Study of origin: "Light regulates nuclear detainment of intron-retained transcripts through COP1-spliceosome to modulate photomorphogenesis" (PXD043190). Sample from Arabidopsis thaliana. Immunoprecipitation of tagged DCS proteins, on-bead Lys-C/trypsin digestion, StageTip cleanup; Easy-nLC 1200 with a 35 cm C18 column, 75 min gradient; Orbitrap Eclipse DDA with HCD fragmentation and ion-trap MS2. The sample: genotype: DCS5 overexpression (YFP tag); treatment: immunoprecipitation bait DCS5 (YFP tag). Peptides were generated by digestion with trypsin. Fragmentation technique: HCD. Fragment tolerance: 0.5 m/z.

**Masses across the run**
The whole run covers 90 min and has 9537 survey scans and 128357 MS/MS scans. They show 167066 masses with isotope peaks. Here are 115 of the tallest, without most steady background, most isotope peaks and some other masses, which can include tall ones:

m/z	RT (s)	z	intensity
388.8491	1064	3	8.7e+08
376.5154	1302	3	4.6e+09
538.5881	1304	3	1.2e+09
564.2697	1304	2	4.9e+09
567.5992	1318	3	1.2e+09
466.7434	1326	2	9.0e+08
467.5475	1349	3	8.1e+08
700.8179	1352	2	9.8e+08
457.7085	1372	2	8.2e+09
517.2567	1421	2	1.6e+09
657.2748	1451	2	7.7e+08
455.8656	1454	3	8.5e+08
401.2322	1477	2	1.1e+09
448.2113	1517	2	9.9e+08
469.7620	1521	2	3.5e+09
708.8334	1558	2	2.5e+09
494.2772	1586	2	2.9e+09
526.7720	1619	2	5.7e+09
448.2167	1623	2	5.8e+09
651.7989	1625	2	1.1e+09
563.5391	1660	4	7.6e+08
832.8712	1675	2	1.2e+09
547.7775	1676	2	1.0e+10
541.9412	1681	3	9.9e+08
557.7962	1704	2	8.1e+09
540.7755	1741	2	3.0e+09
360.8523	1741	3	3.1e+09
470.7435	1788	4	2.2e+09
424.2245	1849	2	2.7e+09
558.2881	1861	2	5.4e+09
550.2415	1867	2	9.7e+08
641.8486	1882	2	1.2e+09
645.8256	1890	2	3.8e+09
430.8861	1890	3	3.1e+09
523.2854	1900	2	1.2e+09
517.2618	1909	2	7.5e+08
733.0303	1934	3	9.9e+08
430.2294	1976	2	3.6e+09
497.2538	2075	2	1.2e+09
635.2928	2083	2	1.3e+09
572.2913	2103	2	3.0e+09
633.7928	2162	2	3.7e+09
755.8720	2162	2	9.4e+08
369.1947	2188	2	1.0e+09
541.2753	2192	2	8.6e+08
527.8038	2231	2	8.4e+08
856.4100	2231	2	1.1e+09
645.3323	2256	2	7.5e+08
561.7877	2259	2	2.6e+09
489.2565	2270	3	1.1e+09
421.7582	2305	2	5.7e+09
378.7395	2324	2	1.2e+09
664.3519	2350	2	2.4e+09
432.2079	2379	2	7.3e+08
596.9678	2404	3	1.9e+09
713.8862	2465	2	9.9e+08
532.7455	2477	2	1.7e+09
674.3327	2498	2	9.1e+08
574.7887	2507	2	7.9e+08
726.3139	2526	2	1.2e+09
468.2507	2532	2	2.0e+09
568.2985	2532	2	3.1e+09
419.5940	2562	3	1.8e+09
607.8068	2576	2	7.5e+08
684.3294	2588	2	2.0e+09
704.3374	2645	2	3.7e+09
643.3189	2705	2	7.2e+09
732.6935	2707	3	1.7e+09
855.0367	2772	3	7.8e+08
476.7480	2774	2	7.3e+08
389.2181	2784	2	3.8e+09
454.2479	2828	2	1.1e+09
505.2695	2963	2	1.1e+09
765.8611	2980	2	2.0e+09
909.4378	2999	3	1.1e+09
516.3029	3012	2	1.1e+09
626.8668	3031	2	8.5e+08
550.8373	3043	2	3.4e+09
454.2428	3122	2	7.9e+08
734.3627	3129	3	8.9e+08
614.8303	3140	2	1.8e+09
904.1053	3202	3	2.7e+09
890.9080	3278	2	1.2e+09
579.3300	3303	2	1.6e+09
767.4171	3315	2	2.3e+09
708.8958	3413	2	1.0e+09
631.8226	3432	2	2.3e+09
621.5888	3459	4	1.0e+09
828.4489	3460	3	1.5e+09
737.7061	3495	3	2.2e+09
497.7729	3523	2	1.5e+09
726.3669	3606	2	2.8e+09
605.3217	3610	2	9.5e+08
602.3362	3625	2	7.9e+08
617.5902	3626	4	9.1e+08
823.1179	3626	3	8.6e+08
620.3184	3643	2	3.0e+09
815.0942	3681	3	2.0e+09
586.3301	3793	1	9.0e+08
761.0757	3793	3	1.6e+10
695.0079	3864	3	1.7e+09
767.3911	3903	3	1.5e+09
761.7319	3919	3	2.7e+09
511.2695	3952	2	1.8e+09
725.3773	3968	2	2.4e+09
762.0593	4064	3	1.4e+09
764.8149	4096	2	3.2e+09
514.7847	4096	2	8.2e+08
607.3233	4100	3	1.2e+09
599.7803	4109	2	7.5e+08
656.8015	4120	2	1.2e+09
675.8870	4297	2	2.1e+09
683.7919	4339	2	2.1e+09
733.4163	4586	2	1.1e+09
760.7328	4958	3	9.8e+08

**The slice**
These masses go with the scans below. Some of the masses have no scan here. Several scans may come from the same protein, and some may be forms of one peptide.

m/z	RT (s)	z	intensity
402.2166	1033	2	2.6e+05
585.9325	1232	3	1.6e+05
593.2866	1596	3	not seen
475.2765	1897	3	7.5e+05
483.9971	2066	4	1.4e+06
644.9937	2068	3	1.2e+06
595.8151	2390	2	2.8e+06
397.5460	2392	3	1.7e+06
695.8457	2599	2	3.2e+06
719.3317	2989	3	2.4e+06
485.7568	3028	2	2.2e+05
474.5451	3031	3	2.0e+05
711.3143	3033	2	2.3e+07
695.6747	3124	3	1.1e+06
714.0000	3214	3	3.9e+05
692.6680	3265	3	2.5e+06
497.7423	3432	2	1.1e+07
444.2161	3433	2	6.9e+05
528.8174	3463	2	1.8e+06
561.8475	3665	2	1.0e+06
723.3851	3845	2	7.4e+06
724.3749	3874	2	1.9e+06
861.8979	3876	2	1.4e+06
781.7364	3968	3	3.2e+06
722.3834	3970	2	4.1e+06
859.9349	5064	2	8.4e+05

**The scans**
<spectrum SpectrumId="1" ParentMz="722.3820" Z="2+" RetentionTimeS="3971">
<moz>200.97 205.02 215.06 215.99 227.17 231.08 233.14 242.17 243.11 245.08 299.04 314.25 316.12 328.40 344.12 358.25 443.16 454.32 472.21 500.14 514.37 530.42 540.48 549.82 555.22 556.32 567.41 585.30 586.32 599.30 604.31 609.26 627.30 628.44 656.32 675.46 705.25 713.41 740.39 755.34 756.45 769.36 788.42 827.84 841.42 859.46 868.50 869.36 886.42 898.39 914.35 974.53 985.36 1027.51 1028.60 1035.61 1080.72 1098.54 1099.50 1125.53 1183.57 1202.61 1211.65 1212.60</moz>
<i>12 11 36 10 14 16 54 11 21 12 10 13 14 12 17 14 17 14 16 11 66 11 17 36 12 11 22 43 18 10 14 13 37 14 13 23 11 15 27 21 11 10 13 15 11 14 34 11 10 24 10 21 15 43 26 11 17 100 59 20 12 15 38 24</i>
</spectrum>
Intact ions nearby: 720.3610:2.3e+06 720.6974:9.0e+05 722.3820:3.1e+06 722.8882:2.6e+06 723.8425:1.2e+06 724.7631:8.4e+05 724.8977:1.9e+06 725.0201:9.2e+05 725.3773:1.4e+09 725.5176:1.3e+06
Marked peaks:
233.14: y2
859.46: y8
231.08: b2
344.12: b3
472.21: b4
585.30: b5
898.39: b8
1027.51: b9
514.37: b9^2
1098.54: b10
549.82: b10^2
1211.65: b11
841.42: y8-18
316.12: a3
1183.57: a11
713.41: precursor-18^2
586.32: b5+i
1028.60: b9+i
1099.50: b10+i
1212.60: b11+i
Candidates:
1. DDLKLPTDEALLT (high, 99%)

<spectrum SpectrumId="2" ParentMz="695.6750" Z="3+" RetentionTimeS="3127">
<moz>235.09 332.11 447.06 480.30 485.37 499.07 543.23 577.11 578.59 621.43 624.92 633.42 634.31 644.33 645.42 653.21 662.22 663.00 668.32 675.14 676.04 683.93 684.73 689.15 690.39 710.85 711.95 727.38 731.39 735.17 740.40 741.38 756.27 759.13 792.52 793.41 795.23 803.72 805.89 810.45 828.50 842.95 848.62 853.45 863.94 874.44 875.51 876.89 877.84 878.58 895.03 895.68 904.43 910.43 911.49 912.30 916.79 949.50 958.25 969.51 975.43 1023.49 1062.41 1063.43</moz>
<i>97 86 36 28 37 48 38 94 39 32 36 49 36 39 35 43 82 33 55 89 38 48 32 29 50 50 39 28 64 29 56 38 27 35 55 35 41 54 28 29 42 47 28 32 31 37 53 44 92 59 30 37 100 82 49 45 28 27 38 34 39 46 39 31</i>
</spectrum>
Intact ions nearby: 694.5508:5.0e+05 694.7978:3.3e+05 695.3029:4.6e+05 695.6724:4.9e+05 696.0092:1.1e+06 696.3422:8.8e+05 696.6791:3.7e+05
Marked peaks:
235.09: y2
332.11: y3
447.06: y4
689.15: y6
874.44: y8
975.43: y9
1062.41: y10
958.25: y17^2
910.43: b8
1023.49: b9
969.51: b18^2
911.49: b8+i
1063.43: y10+i
Candidates:
1. AVYPHINDLSTGKLEDPSE (high, 99%)

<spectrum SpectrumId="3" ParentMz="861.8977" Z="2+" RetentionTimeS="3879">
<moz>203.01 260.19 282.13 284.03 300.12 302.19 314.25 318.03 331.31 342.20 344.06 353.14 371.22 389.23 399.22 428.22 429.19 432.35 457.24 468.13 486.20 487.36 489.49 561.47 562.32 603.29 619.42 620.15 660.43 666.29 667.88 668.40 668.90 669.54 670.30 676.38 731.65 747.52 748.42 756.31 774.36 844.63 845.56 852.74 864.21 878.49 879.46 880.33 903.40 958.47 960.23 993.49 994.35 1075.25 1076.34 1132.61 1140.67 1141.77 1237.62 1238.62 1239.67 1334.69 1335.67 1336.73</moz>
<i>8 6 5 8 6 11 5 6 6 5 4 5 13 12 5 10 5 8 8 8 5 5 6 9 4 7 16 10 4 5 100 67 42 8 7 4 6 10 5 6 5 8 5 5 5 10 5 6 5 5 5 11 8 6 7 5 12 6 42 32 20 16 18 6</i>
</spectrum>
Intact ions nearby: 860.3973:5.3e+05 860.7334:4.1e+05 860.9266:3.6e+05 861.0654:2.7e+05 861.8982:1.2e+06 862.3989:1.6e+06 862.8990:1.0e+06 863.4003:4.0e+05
Marked peaks:
260.19: y2
331.31: y3
432.35: y4
561.47: y5
660.43: y6
747.52: y7
878.49: y8
993.49: y9
1140.67: y10
1237.62: y11
619.42: y11^2
1334.69: y12
667.88: y12^2
302.19: b3
389.23: b4
486.20: b5
314.25: y3-17
371.22: b4-18
958.47: b9-18
562.32: y5+i
748.42: y7+i
879.46: y8+i
994.35: y9+i
1141.77: y10+i
1238.62: y11+i
Candidates:
1. ADDSPPFDMSVETALK (high, 99%)

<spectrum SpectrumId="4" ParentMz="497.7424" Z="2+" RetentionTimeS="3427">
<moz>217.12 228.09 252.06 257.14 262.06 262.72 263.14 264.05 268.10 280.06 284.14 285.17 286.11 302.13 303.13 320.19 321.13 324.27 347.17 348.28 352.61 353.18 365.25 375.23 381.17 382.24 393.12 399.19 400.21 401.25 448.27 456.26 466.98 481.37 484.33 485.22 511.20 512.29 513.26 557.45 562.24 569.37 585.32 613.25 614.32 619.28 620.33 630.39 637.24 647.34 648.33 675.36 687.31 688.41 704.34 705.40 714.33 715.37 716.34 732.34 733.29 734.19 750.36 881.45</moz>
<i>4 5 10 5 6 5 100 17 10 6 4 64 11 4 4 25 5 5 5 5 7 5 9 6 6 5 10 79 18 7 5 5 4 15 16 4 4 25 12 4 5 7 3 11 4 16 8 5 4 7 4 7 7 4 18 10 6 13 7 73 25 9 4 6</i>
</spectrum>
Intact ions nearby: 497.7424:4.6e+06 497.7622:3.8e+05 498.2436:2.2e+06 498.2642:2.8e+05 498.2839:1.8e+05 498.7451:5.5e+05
Marked peaks: no assignments
Candidates: no peptide assigned

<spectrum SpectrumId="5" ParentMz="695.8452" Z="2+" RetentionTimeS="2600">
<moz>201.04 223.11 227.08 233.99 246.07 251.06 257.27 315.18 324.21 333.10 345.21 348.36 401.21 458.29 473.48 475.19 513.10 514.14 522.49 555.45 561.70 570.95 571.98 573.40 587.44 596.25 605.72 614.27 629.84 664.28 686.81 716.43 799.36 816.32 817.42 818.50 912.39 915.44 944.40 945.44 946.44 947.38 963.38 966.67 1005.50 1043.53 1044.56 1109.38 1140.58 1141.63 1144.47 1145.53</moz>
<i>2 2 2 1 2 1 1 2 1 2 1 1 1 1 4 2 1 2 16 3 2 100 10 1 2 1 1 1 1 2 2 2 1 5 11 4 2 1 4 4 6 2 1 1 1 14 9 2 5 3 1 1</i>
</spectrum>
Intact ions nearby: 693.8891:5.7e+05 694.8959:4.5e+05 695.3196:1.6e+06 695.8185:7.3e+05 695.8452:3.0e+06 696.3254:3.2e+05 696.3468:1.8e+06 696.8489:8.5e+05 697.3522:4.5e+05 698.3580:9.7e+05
Marked peaks:
587.44: y5
817.42: y7
946.44: y8
1043.53: y9
522.49: y9^2
1140.58: y10
570.95: y10^2
223.11: a2
686.81: precursor-18^2
818.50: y7+i
947.38: y8+i
1044.56: y9+i
1141.63: y10+i
Candidates:
1. YSPPETEEIAVR (high, 98%)

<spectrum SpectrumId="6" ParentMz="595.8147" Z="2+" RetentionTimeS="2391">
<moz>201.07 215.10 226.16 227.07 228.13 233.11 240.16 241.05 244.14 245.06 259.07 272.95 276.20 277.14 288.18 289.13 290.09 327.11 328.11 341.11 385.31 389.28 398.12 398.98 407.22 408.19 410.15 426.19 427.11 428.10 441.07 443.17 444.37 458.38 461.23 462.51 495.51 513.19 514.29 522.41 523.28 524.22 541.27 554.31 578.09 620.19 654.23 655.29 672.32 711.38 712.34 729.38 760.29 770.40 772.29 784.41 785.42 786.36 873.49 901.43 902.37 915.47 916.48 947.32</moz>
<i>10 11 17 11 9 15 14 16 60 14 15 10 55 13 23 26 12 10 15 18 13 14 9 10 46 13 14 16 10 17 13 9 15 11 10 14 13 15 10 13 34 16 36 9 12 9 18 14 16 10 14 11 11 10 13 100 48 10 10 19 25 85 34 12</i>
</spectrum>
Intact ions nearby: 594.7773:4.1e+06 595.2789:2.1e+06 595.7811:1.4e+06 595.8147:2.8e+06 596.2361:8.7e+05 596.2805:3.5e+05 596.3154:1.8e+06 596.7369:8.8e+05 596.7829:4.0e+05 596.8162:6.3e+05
Marked peaks:
244.14: y2
444.37: y4
784.41: y7
915.47: y8
458.38: y8^2
522.41: y9^2
276.20: b2
407.22: b3
226.16: y2-18
541.27: y5-17
259.07: b2-17
389.28: b3-18
729.38: b6-18
408.19: b3+i
785.42: y7+i
916.48: y8+i
Candidates:
1. FKMPENSIPK (high, 98%)

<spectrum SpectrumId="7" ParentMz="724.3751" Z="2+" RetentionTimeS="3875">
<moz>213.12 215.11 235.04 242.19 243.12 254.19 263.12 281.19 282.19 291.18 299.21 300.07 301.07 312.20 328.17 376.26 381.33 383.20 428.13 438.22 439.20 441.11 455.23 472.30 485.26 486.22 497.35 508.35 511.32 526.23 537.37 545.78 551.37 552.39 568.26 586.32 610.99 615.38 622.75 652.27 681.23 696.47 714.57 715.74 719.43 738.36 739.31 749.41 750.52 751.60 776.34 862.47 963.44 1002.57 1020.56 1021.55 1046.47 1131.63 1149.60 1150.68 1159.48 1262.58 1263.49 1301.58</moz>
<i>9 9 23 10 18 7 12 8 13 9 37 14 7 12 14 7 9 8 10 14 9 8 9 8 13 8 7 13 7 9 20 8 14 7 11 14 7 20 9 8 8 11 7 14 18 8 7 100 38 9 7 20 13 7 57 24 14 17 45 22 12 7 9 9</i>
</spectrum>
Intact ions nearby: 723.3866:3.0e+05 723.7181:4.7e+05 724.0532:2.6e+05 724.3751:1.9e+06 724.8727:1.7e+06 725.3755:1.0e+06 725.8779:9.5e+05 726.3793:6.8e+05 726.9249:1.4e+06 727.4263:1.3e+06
Marked peaks:
291.18: y3
438.22: y4
537.37: y5
652.27: y6
749.41: y7
862.47: y8
963.44: y9
1020.56: y10
1149.60: y11
1262.58: y12
299.21: b3
428.13: b4
485.26: b5
586.32: b6
1301.58: b13
1002.57: y10-18
1131.63: y11-18
281.19: b3-18
282.19: b3-17
568.26: b6-18
681.23: b7-18
750.52: y7+i
1021.55: y10+i
1150.68: y11+i
Candidates:
1. NALEGTIPDVFGSK (high, 99%)

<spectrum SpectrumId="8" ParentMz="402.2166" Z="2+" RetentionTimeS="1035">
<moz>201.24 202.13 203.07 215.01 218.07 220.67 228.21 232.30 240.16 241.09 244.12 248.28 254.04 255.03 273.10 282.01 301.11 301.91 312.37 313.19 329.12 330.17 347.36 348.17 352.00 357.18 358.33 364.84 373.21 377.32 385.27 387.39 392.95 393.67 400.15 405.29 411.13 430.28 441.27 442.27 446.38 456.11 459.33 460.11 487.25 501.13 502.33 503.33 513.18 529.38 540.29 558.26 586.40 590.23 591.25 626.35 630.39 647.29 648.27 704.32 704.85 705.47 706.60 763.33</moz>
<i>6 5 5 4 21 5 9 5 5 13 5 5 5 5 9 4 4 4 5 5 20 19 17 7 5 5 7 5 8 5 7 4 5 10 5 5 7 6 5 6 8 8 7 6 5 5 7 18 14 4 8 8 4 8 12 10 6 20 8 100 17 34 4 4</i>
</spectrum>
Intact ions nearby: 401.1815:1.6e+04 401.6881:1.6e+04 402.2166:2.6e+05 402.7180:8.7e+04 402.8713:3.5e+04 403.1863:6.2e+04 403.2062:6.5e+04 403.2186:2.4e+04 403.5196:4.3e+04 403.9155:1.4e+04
Marked peaks:
218.07: y2
347.36: y3
446.38: y4
503.33: y5
590.23: y6
647.29: y7
704.32: y8
301.11: b4
358.33: b5
586.40: b7
329.12: y3-18
630.39: y7-17
648.27: y7+i
Candidates:
1. VGGSGVEAK (high, 99%)

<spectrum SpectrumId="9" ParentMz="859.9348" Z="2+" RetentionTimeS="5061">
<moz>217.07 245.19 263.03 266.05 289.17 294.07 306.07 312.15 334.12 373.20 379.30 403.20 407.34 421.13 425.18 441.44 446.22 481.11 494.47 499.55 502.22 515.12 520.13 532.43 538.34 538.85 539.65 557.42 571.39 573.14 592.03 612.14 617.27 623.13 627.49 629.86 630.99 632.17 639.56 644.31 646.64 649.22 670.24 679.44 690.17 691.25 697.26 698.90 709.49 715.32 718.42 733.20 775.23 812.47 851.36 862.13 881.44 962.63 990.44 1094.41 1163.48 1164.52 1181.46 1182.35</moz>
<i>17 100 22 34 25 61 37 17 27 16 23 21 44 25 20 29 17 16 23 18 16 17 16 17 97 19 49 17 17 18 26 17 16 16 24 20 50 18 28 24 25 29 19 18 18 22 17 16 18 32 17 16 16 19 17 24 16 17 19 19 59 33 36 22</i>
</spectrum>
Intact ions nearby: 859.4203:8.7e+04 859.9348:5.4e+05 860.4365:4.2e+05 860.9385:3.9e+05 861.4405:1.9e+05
Marked peaks:
245.19: y2
538.34: y5
334.12: b2
421.13: b3
520.13: b4
649.22: b5
1094.41: b10
1181.46: b11
403.20: b3-18
502.22: b4-18
775.23: b7-18
1163.48: b11-18
306.07: a2
1164.52: b11-18+i
1182.35: b11+i
Candidates:
1. WFSVESGSVDSPPVIL (high, 99%)

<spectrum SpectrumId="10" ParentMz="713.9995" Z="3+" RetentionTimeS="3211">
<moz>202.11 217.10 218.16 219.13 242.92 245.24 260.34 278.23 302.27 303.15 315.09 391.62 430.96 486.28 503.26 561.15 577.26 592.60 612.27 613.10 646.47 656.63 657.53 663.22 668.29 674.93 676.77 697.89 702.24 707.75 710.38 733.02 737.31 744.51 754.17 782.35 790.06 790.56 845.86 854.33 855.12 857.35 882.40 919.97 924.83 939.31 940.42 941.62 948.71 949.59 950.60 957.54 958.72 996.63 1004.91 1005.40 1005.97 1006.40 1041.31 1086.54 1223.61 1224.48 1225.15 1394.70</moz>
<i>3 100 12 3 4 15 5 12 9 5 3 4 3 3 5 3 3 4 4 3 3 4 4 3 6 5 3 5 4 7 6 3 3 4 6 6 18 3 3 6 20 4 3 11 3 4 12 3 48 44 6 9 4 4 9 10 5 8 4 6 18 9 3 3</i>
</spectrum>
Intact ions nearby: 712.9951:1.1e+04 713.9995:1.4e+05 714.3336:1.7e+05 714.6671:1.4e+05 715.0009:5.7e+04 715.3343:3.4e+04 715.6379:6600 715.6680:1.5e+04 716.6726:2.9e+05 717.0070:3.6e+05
Marked peaks:
278.23: y2
957.54: y8
1086.54: y9
1223.61: y10
612.27: y10^2
733.02: y13^2
790.06: y14^2
919.97: y16^2
948.71: y17^2
1005.40: y18^2
245.24: b2
302.27: b3
940.42: y8-17
217.10: a2 or b4^2
958.72: y8+i
1224.48: y10+i
Candidates:
1. MIGMENAGIHETTYNSIMK (high, 99%)

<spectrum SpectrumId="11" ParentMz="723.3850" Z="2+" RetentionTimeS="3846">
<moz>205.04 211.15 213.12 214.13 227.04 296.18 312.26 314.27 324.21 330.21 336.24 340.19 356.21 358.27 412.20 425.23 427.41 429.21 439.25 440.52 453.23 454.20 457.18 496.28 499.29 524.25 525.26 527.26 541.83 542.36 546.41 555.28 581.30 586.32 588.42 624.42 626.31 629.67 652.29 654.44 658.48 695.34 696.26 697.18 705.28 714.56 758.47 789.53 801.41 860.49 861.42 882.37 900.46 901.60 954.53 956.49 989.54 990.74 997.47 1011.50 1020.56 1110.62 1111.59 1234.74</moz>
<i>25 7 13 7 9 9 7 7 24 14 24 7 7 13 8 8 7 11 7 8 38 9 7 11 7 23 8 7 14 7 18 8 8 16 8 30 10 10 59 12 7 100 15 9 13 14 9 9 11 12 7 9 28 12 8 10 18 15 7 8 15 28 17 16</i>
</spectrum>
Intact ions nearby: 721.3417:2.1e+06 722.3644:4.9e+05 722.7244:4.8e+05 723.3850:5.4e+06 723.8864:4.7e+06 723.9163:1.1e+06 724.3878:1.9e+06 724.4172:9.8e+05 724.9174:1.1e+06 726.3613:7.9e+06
Against scan 8, the neutral mass is about 642.34 Da heavier. The peaks in common include scan 8's b5 and b7. Moved by the same mass: scan 8's y2 to 860.49 (y8 here), y3 to 989.54 (y9 here).
Marked peaks:
336.24: y3
546.41: y5
789.53: y7
860.49: y8
989.54: y9
214.13: b3
358.27: b5
457.18: b6
586.32: b7
900.46: b10
997.47: b11
499.29: b11^2
1110.62: b12
340.19: b5-18
439.25: b6-18
882.37: b10-18
330.21: a5
429.21: a6
714.56: precursor-18^2
861.42: y8+i
901.60: b10+i
1111.59: b12+i
Candidates:
1. VGGSGVEAKDPIFGL (high, 99%)

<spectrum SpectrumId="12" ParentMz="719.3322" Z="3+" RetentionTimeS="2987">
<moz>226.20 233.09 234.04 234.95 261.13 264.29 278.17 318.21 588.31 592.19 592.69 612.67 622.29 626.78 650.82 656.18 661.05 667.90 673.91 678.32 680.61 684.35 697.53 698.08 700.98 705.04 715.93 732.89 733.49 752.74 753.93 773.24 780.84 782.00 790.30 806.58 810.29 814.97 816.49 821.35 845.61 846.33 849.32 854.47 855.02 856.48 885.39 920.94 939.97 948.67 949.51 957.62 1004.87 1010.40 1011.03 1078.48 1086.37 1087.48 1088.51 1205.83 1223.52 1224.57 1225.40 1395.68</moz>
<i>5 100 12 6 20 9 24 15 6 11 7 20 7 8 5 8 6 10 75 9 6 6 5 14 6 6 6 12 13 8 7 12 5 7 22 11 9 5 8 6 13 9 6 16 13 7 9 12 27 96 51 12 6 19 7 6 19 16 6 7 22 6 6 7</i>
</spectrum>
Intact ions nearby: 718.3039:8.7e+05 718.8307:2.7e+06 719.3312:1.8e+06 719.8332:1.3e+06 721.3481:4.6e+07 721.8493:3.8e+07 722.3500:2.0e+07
Relative to scan 10, this peptide measures about 16.00 Da heavier. Shared peaks include scan 10's y2, y8, y9, y10, y10^2, y13^2, y14^2 and y17^2. Moved by the same mass: that scan's b2 to 261.13, b3 to 318.21.
Marked peaks:
278.17: y2
592.19: y5
856.48: y7
957.62: y8
1086.37: y9
1223.52: y10
612.67: y10^2
697.53: y12^2
732.89: y13^2
790.30: y14^2
854.47: y15^2
948.67: y17^2
1004.87: y18^2
261.13: b2
318.21: b3
650.82: b12^2
780.84: y14-18^2
845.61: y15-18^2
233.09: a2
1087.48: y9+i
1224.57: y10+i
Candidates:
1. M[Oxidation]IGMENAGIHETTYNSIMK (high, 99%)

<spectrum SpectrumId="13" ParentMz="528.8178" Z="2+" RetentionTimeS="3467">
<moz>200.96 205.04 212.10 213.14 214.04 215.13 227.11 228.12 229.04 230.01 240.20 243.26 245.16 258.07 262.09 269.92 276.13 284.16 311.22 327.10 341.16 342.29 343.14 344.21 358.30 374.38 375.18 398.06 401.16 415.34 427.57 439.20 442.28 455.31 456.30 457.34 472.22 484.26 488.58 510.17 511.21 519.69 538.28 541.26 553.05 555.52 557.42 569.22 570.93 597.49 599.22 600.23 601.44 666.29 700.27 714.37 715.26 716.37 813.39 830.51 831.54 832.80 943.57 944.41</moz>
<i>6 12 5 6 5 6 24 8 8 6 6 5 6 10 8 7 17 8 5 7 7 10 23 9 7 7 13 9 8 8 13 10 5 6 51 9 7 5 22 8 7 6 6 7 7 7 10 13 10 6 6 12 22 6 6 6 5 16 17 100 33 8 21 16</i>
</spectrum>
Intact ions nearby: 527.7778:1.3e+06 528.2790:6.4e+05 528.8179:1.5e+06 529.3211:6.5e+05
Marked peaks:
276.13: y2
375.18: y3
601.44: y5
716.37: y6
830.51: y7
943.57: y8
227.11: b2
341.16: b3
456.30: b4
569.22: b5
258.07: y2-18
813.39: y7-17
439.20: b4-17
457.34: b4+i
831.54: y7+i
944.41: y8+i
Candidates:
1. LLNDLLVEK (high, 99%)

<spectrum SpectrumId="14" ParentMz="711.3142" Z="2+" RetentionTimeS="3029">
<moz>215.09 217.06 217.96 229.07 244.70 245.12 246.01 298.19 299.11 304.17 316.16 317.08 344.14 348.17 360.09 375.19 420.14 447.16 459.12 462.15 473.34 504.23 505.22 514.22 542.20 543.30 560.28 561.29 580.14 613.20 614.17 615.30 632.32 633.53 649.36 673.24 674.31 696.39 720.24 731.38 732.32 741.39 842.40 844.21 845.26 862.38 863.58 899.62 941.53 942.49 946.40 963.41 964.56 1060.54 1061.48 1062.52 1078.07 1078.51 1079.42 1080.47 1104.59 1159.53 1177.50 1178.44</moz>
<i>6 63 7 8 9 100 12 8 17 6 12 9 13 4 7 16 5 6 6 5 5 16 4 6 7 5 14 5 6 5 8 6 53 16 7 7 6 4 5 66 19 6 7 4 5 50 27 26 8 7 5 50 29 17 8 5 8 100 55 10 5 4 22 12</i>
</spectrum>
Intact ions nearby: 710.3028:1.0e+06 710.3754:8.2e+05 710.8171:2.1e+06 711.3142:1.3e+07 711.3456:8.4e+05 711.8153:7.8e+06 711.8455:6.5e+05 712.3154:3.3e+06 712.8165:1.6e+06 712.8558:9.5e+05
Marked peaks:
304.17: y2
375.19: y3
504.23: y4
632.32: y5
731.38: y6
862.38: y7
963.41: y8
1078.51: y9
1177.50: y10
245.12: b2
344.14: b3
459.12: b4
560.28: b5
946.40: y8-17
1060.54: y9-18
1159.53: y10-18
542.20: b5-18
673.24: b6-18
217.06: a2
316.16: a3
505.22: y4+i
561.29: b5+i
732.32: y6+i
863.58: y7+i
964.56: y8+i
1079.42: y9+i
1178.44: y10+i
Candidates:
1. DEVDTMVQEAER (high, 99%)

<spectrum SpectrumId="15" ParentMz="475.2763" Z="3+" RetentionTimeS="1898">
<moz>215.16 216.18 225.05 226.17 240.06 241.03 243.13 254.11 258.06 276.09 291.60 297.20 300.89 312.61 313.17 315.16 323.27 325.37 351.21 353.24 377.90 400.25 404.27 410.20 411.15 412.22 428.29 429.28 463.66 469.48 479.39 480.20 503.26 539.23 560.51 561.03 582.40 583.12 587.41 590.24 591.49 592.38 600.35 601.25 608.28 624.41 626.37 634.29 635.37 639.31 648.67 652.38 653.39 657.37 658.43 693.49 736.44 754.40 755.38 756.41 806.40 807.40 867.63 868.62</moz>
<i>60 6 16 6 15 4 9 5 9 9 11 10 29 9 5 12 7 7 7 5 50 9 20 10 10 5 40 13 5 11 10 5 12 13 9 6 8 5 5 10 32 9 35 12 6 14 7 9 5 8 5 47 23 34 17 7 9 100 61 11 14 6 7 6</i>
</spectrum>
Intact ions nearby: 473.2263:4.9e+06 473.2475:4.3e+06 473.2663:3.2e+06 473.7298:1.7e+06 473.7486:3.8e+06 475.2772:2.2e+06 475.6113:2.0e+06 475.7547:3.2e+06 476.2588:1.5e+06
Marked peaks:
276.09: y2
404.27: y3
503.26: y4
600.35: y5
300.89: y5^2
657.37: y6
754.40: y7
377.90: y7^2
867.63: y8
591.49: y11^2
243.13: b2
736.44: y7-18
225.05: b2-18
539.23: b5-18
652.38: b6-18
806.40: b8-18
215.16: a2
582.40: y11-18^2 or y5-18
469.48: precursor-18^3
601.25: y5+i
653.39: b6-18+i
658.43: y6+i
755.38: y7+i
Candidates:
1. ELGEKIPGPVKEK (high, 99%)

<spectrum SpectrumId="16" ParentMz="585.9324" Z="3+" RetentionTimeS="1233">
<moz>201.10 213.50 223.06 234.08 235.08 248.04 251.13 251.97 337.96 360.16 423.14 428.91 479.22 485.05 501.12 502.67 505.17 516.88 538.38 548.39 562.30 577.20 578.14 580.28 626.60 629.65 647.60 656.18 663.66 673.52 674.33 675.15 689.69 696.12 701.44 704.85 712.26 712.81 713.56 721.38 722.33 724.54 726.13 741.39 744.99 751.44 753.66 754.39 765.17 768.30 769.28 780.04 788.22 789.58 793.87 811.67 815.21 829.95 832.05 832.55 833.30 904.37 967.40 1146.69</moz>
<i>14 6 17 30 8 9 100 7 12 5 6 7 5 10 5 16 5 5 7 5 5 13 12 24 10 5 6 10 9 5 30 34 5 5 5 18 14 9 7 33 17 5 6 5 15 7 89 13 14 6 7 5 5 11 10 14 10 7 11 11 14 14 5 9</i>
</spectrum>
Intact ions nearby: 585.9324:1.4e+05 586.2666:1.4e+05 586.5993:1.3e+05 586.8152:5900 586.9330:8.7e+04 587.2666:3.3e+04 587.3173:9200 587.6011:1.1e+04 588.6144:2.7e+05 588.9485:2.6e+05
Marked peaks:
248.04: y2
577.20: y5
674.33: y6
904.37: y8
516.88: y9^2
704.85: y12^2
753.66: y13^2
502.67: y13^3
251.13: b2
967.40: b8
360.16: y3-17
223.06: a2 or b4-18^2
580.28: precursor-18^3
Candidates:
1. LHPDM[Oxidation]NKDDPEAETK (high, 99%)

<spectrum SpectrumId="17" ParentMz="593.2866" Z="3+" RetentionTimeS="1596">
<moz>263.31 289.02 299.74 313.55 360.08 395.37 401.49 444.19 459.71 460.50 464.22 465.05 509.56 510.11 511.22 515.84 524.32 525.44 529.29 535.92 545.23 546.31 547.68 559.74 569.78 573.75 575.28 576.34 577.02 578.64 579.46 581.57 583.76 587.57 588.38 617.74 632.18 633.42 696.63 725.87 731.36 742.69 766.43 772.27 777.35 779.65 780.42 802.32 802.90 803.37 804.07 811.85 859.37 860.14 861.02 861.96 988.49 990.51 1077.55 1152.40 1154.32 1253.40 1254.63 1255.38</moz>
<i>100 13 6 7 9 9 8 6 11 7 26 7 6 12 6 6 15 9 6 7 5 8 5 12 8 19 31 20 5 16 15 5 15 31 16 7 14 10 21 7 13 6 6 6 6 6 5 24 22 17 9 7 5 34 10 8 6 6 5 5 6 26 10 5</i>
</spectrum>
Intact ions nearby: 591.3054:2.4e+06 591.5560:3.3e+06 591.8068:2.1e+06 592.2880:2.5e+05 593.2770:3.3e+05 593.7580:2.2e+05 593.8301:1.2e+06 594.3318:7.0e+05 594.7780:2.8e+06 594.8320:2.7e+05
Marked peaks:
444.19: y4
545.23: y5
632.18: y6
731.36: y7
860.14: y8
1152.40: y10
1253.40: y11
263.31: b4^2
313.55: b5^2
395.37: b6^2
459.71: b7^2
524.32: b8^2
573.75: b9^2
696.63: b12^2
772.27: b6-17
802.32: b14^2 or y14-18^2
587.57: precursor-18^3
861.02: y8+i
Candidates:
1. RRPDTYEEVSTGPDR (high, 99%)

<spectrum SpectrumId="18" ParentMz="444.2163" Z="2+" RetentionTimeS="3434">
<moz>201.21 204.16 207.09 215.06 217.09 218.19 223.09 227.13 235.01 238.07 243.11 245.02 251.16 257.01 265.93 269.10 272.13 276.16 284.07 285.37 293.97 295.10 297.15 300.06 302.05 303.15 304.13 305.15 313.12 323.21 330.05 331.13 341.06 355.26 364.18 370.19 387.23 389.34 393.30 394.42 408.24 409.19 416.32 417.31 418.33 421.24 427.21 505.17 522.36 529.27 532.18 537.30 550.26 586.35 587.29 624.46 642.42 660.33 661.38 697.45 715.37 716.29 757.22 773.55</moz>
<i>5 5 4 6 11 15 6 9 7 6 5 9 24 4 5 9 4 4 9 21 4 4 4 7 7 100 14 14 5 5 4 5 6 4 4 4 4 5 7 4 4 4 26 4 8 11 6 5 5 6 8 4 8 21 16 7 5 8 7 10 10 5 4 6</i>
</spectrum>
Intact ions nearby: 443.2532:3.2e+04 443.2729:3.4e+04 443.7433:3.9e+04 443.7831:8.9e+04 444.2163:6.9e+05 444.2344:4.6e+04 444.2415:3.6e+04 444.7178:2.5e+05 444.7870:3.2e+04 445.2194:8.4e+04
Marked peaks:
303.15: y2
416.32: y3
529.27: y4
586.35: y5
715.37: y6
302.05: b3
697.45: y6-18
284.07: b3-18
341.06: b4-18
417.31: y3+i
716.29: y6+i
Candidates:
1. GDEGLIHF (high, 99%)

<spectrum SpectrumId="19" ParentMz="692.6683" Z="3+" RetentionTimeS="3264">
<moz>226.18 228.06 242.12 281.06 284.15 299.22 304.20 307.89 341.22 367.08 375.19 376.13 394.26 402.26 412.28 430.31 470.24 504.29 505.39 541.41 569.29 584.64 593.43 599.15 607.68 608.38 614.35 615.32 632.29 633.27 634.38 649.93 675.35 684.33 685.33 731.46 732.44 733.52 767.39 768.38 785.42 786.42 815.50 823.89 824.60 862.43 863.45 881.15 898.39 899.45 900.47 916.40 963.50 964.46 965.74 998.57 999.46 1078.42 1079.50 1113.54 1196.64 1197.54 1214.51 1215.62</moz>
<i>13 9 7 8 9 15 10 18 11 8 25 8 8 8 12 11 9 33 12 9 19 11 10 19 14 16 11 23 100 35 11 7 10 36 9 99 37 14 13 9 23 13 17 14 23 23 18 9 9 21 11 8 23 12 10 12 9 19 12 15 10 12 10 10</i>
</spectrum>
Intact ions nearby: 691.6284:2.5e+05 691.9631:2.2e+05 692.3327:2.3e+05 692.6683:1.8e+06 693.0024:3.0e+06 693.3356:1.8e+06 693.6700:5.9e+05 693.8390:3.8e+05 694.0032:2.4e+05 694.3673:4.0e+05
Relative to scan 14, this peptide measures about 654.37 Da heavier. Recurring here: scan 14's y2, y3, y4, y5, y6, y7, y8 and y9. Shifted by that mass: that scan's b2 to 899.45 (b9 here), b3 to 998.57 (b10 here), b4 to 1113.54 (b11 here), b5 to 1214.51 (b12 here).
Marked peaks:
304.20: y2
375.19: y3
504.29: y4
632.29: y5
731.46: y6
862.43: y7
963.50: y8
1078.42: y9
823.89: y14^2
649.93: y17^3
430.31: b5
899.45: b9
998.57: b10
1113.54: b11
1214.51: b12
402.26: a5
376.13: y3+i
505.39: y4+i
633.27: y5+i
732.44: y6+i
900.47: b9+i
964.46: y8+i
999.46: b10+i
1079.50: y9+i
1215.62: b12+i
Candidates:
1. GASTLPKDEVDTMVQEAER (high, 99%)

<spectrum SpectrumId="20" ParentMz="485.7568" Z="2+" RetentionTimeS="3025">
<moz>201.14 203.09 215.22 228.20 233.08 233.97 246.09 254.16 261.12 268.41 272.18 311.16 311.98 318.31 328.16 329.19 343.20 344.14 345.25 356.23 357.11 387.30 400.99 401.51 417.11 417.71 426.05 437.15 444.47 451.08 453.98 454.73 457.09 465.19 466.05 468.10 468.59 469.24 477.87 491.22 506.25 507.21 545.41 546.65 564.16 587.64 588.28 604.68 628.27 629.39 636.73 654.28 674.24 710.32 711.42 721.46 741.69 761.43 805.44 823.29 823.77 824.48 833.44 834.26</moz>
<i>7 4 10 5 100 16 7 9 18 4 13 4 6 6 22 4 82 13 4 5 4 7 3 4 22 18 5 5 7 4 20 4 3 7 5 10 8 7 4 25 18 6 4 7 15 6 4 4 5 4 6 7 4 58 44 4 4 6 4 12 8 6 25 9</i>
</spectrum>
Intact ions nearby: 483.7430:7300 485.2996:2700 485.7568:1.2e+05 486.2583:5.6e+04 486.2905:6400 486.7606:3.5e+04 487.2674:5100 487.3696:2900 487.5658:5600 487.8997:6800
Marked peaks:
246.09: y2
343.20: y3
506.25: y4
710.32: y6
823.29: y7
261.12: b2
465.19: b4
628.27: b5
228.20: y2-18
805.44: y7-18
233.08: a2
437.15: a4
507.21: y4+i
Candidates:
1. M[Oxidation]LGFYPVK (high, 99%)

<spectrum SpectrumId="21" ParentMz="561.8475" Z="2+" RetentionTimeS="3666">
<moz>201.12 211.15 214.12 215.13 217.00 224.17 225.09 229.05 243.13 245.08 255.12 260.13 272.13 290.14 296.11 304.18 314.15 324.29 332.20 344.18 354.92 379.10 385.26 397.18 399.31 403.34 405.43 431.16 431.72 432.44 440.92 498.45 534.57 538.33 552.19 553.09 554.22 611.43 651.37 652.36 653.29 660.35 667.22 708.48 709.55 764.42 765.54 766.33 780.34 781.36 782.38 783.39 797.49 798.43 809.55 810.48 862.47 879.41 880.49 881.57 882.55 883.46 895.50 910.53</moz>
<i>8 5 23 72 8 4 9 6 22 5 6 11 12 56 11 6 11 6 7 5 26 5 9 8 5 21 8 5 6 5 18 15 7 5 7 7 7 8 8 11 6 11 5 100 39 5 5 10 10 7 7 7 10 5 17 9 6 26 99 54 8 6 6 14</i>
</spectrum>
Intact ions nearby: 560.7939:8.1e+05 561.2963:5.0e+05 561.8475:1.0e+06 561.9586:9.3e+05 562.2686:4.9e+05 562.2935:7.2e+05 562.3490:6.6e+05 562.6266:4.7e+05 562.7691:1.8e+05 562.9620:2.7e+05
Marked peaks:
272.13: y2
385.26: y3
498.45: y4
611.43: y5
708.48: y6
354.92: y6^2
809.55: y7
880.49: y8
440.92: y8^2
243.13: b2
314.15: b3
255.12: y2-17
862.47: y8-18
225.09: b2-18
296.11: b3-18
397.18: b4-18
215.13: a2
709.55: y6+i
810.48: y7+i
881.57: y8+i
Candidates:
1. EIATPILIPR (high, 99%)

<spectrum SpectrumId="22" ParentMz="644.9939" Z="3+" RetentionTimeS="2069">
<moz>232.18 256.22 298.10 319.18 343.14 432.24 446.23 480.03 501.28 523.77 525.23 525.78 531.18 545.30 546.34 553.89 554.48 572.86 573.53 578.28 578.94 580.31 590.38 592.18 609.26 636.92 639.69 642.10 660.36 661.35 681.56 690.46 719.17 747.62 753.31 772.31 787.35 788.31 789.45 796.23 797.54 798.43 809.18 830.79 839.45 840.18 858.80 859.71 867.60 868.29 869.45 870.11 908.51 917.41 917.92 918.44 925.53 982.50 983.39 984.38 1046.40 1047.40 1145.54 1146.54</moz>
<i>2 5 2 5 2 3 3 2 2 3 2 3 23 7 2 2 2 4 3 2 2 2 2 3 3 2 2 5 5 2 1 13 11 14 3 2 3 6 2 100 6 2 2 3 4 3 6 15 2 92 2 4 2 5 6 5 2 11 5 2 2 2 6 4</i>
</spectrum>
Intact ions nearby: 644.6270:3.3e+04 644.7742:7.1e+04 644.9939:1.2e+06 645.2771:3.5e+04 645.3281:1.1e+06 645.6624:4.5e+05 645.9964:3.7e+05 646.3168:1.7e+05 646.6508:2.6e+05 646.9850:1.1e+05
Marked peaks:
319.18: y3
432.24: y4
545.30: y5
660.36: y6
925.53: y8
982.50: y9
690.46: y12^2
719.17: y13^2
747.62: y14^2
796.23: y15^2
531.18: y15^3
839.45: y16^2
868.29: y17^2
917.41: y18^2
256.22: b3
343.14: b4
859.71: y17-17^2
546.34: y5+i
661.35: y6+i
983.39: y9+i
Candidates:
1. VVGSPGGPHYGHQDLISGR (high, 99%)

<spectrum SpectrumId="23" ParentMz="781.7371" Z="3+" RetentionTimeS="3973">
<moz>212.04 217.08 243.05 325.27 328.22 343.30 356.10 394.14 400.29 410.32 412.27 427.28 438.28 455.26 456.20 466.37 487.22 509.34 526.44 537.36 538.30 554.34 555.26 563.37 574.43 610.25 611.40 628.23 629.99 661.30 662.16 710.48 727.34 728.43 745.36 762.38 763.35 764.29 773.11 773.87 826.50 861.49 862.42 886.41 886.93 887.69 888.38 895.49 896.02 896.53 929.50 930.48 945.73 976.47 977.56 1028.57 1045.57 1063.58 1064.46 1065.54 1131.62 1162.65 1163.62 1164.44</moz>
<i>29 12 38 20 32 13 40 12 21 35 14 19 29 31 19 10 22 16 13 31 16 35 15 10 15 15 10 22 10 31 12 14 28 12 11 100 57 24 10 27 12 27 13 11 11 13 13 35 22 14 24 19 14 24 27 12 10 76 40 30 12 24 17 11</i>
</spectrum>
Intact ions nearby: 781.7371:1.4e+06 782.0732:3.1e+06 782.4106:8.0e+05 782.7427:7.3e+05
Marked peaks:
343.30: y3
400.29: y4
487.22: y5
574.43: y6
661.30: y7
762.38: y8
861.49: y9
976.47: y10
1063.58: y11
1162.65: y12
895.49: y18^2
243.05: b3
356.10: b4
455.26: b5
554.34: b6
745.36: y8-17
328.22: a4
427.28: a5
555.26: b6+i
662.16: y7+i
763.35: y8+i
862.42: y9+i
1064.46: y11+i
Candidates:
1. AGNLVVPNLSSEVSDVTSSSGPVK (high, 99%)

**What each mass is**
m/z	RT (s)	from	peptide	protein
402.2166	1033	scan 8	VGGSGVEAK	AB hydrolase-1 domain-containing protein (A0A178UU19)
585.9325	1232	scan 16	LHPDM[Oxidation]NKDDPEAETK	GFA2
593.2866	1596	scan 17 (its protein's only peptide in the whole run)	RRPDTYEEVSTGPDR	Dentin sialophosphoprotein-like protein (Q9FGR1) (rests on one peptide)
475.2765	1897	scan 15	ELGEKIPGPVKEK	HSP70-7
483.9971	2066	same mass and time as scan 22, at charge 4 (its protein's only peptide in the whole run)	VVGSPGGPHYGHQDLISGR	Alpha/beta hydrolase family protein (A0A1P8AWG3) (rests on one peptide)
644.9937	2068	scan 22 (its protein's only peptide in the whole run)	VVGSPGGPHYGHQDLISGR	Alpha/beta hydrolase family protein (A0A1P8AWG3) (rests on one peptide)
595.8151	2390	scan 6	FKMPENSIPK	GAD1
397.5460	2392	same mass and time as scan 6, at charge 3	FKMPENSIPK	GAD1
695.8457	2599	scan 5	YSPPETEEIAVR	At5g47840
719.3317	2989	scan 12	M[Oxidation]IGMENAGIHETTYNSIMK	ACT1
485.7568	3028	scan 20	M[Oxidation]LGFYPVK	CID11 (or a close relative)
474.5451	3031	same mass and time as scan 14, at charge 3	DEVDTMVQEAER	HSP70-7
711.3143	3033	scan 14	DEVDTMVQEAER	HSP70-7
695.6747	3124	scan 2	AVYPHINDLSTGKLEDPSE	GID8
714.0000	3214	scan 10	MIGMENAGIHETTYNSIMK	ACT1
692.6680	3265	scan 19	GASTLPKDEVDTMVQEAER	HSP70-7
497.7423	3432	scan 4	unlabelled	-
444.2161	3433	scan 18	GDEGLIHF	RPN13
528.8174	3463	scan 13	LLNDLLVEK	GAD1 (or a close relative)
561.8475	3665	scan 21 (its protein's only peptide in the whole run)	EIATPILIPR	NERD1 (rests on one peptide)
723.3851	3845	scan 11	VGGSGVEAKDPIFGL	AB hydrolase-1 domain-containing protein (A0A178UU19)
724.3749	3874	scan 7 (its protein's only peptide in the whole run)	NALEGTIPDVFGSK	DRT100 (rests on one peptide)
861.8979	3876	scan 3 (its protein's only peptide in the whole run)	ADDSPPFDMSVETALK	Protein CHAPERONE-LIKE PROTEIN OF POR1, chloroplastic (A0A654EUN3) (rests on one peptide)
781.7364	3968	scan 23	AGNLVVPNLSSEVSDVTSSSGPVK	RPN13
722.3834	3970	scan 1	DDLKLPTDEALLT	ELF5A-3
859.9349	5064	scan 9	WFSVESGSVDSPPVIL	AB hydrolase-1 domain-containing protein (A0A178UU19)

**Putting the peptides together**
- Scans 6 and 13: 2 peptides of Glutamate decarboxylase 1 (GAD1, Q42521). These scans cover residues 30-39 and 223-231 of its 502 residues. 1 of the peptides could also come from a close relative.
- Scans 8, 9 and 11: 3 peptides of AB hydrolase-1 domain-containing protein (AXX17_At4g14470, A0A178UU19). These scans cover residues 94-108 and 123-138 of its 418 residues.
- Scans 14, 15 and 19: 3 peptides of Heat shock 70 kDa protein 7, chloroplastic (HSP70-7, Q9LTX9). These scans cover residues 574-592 and 623-635 of its 718 residues.
- Scans 18 and 23: 2 peptides of 26S proteasome regulatory subunit RPN13 (RPN13, O48726). These scans cover residues 43-50 and 150-173 of its 300 residues.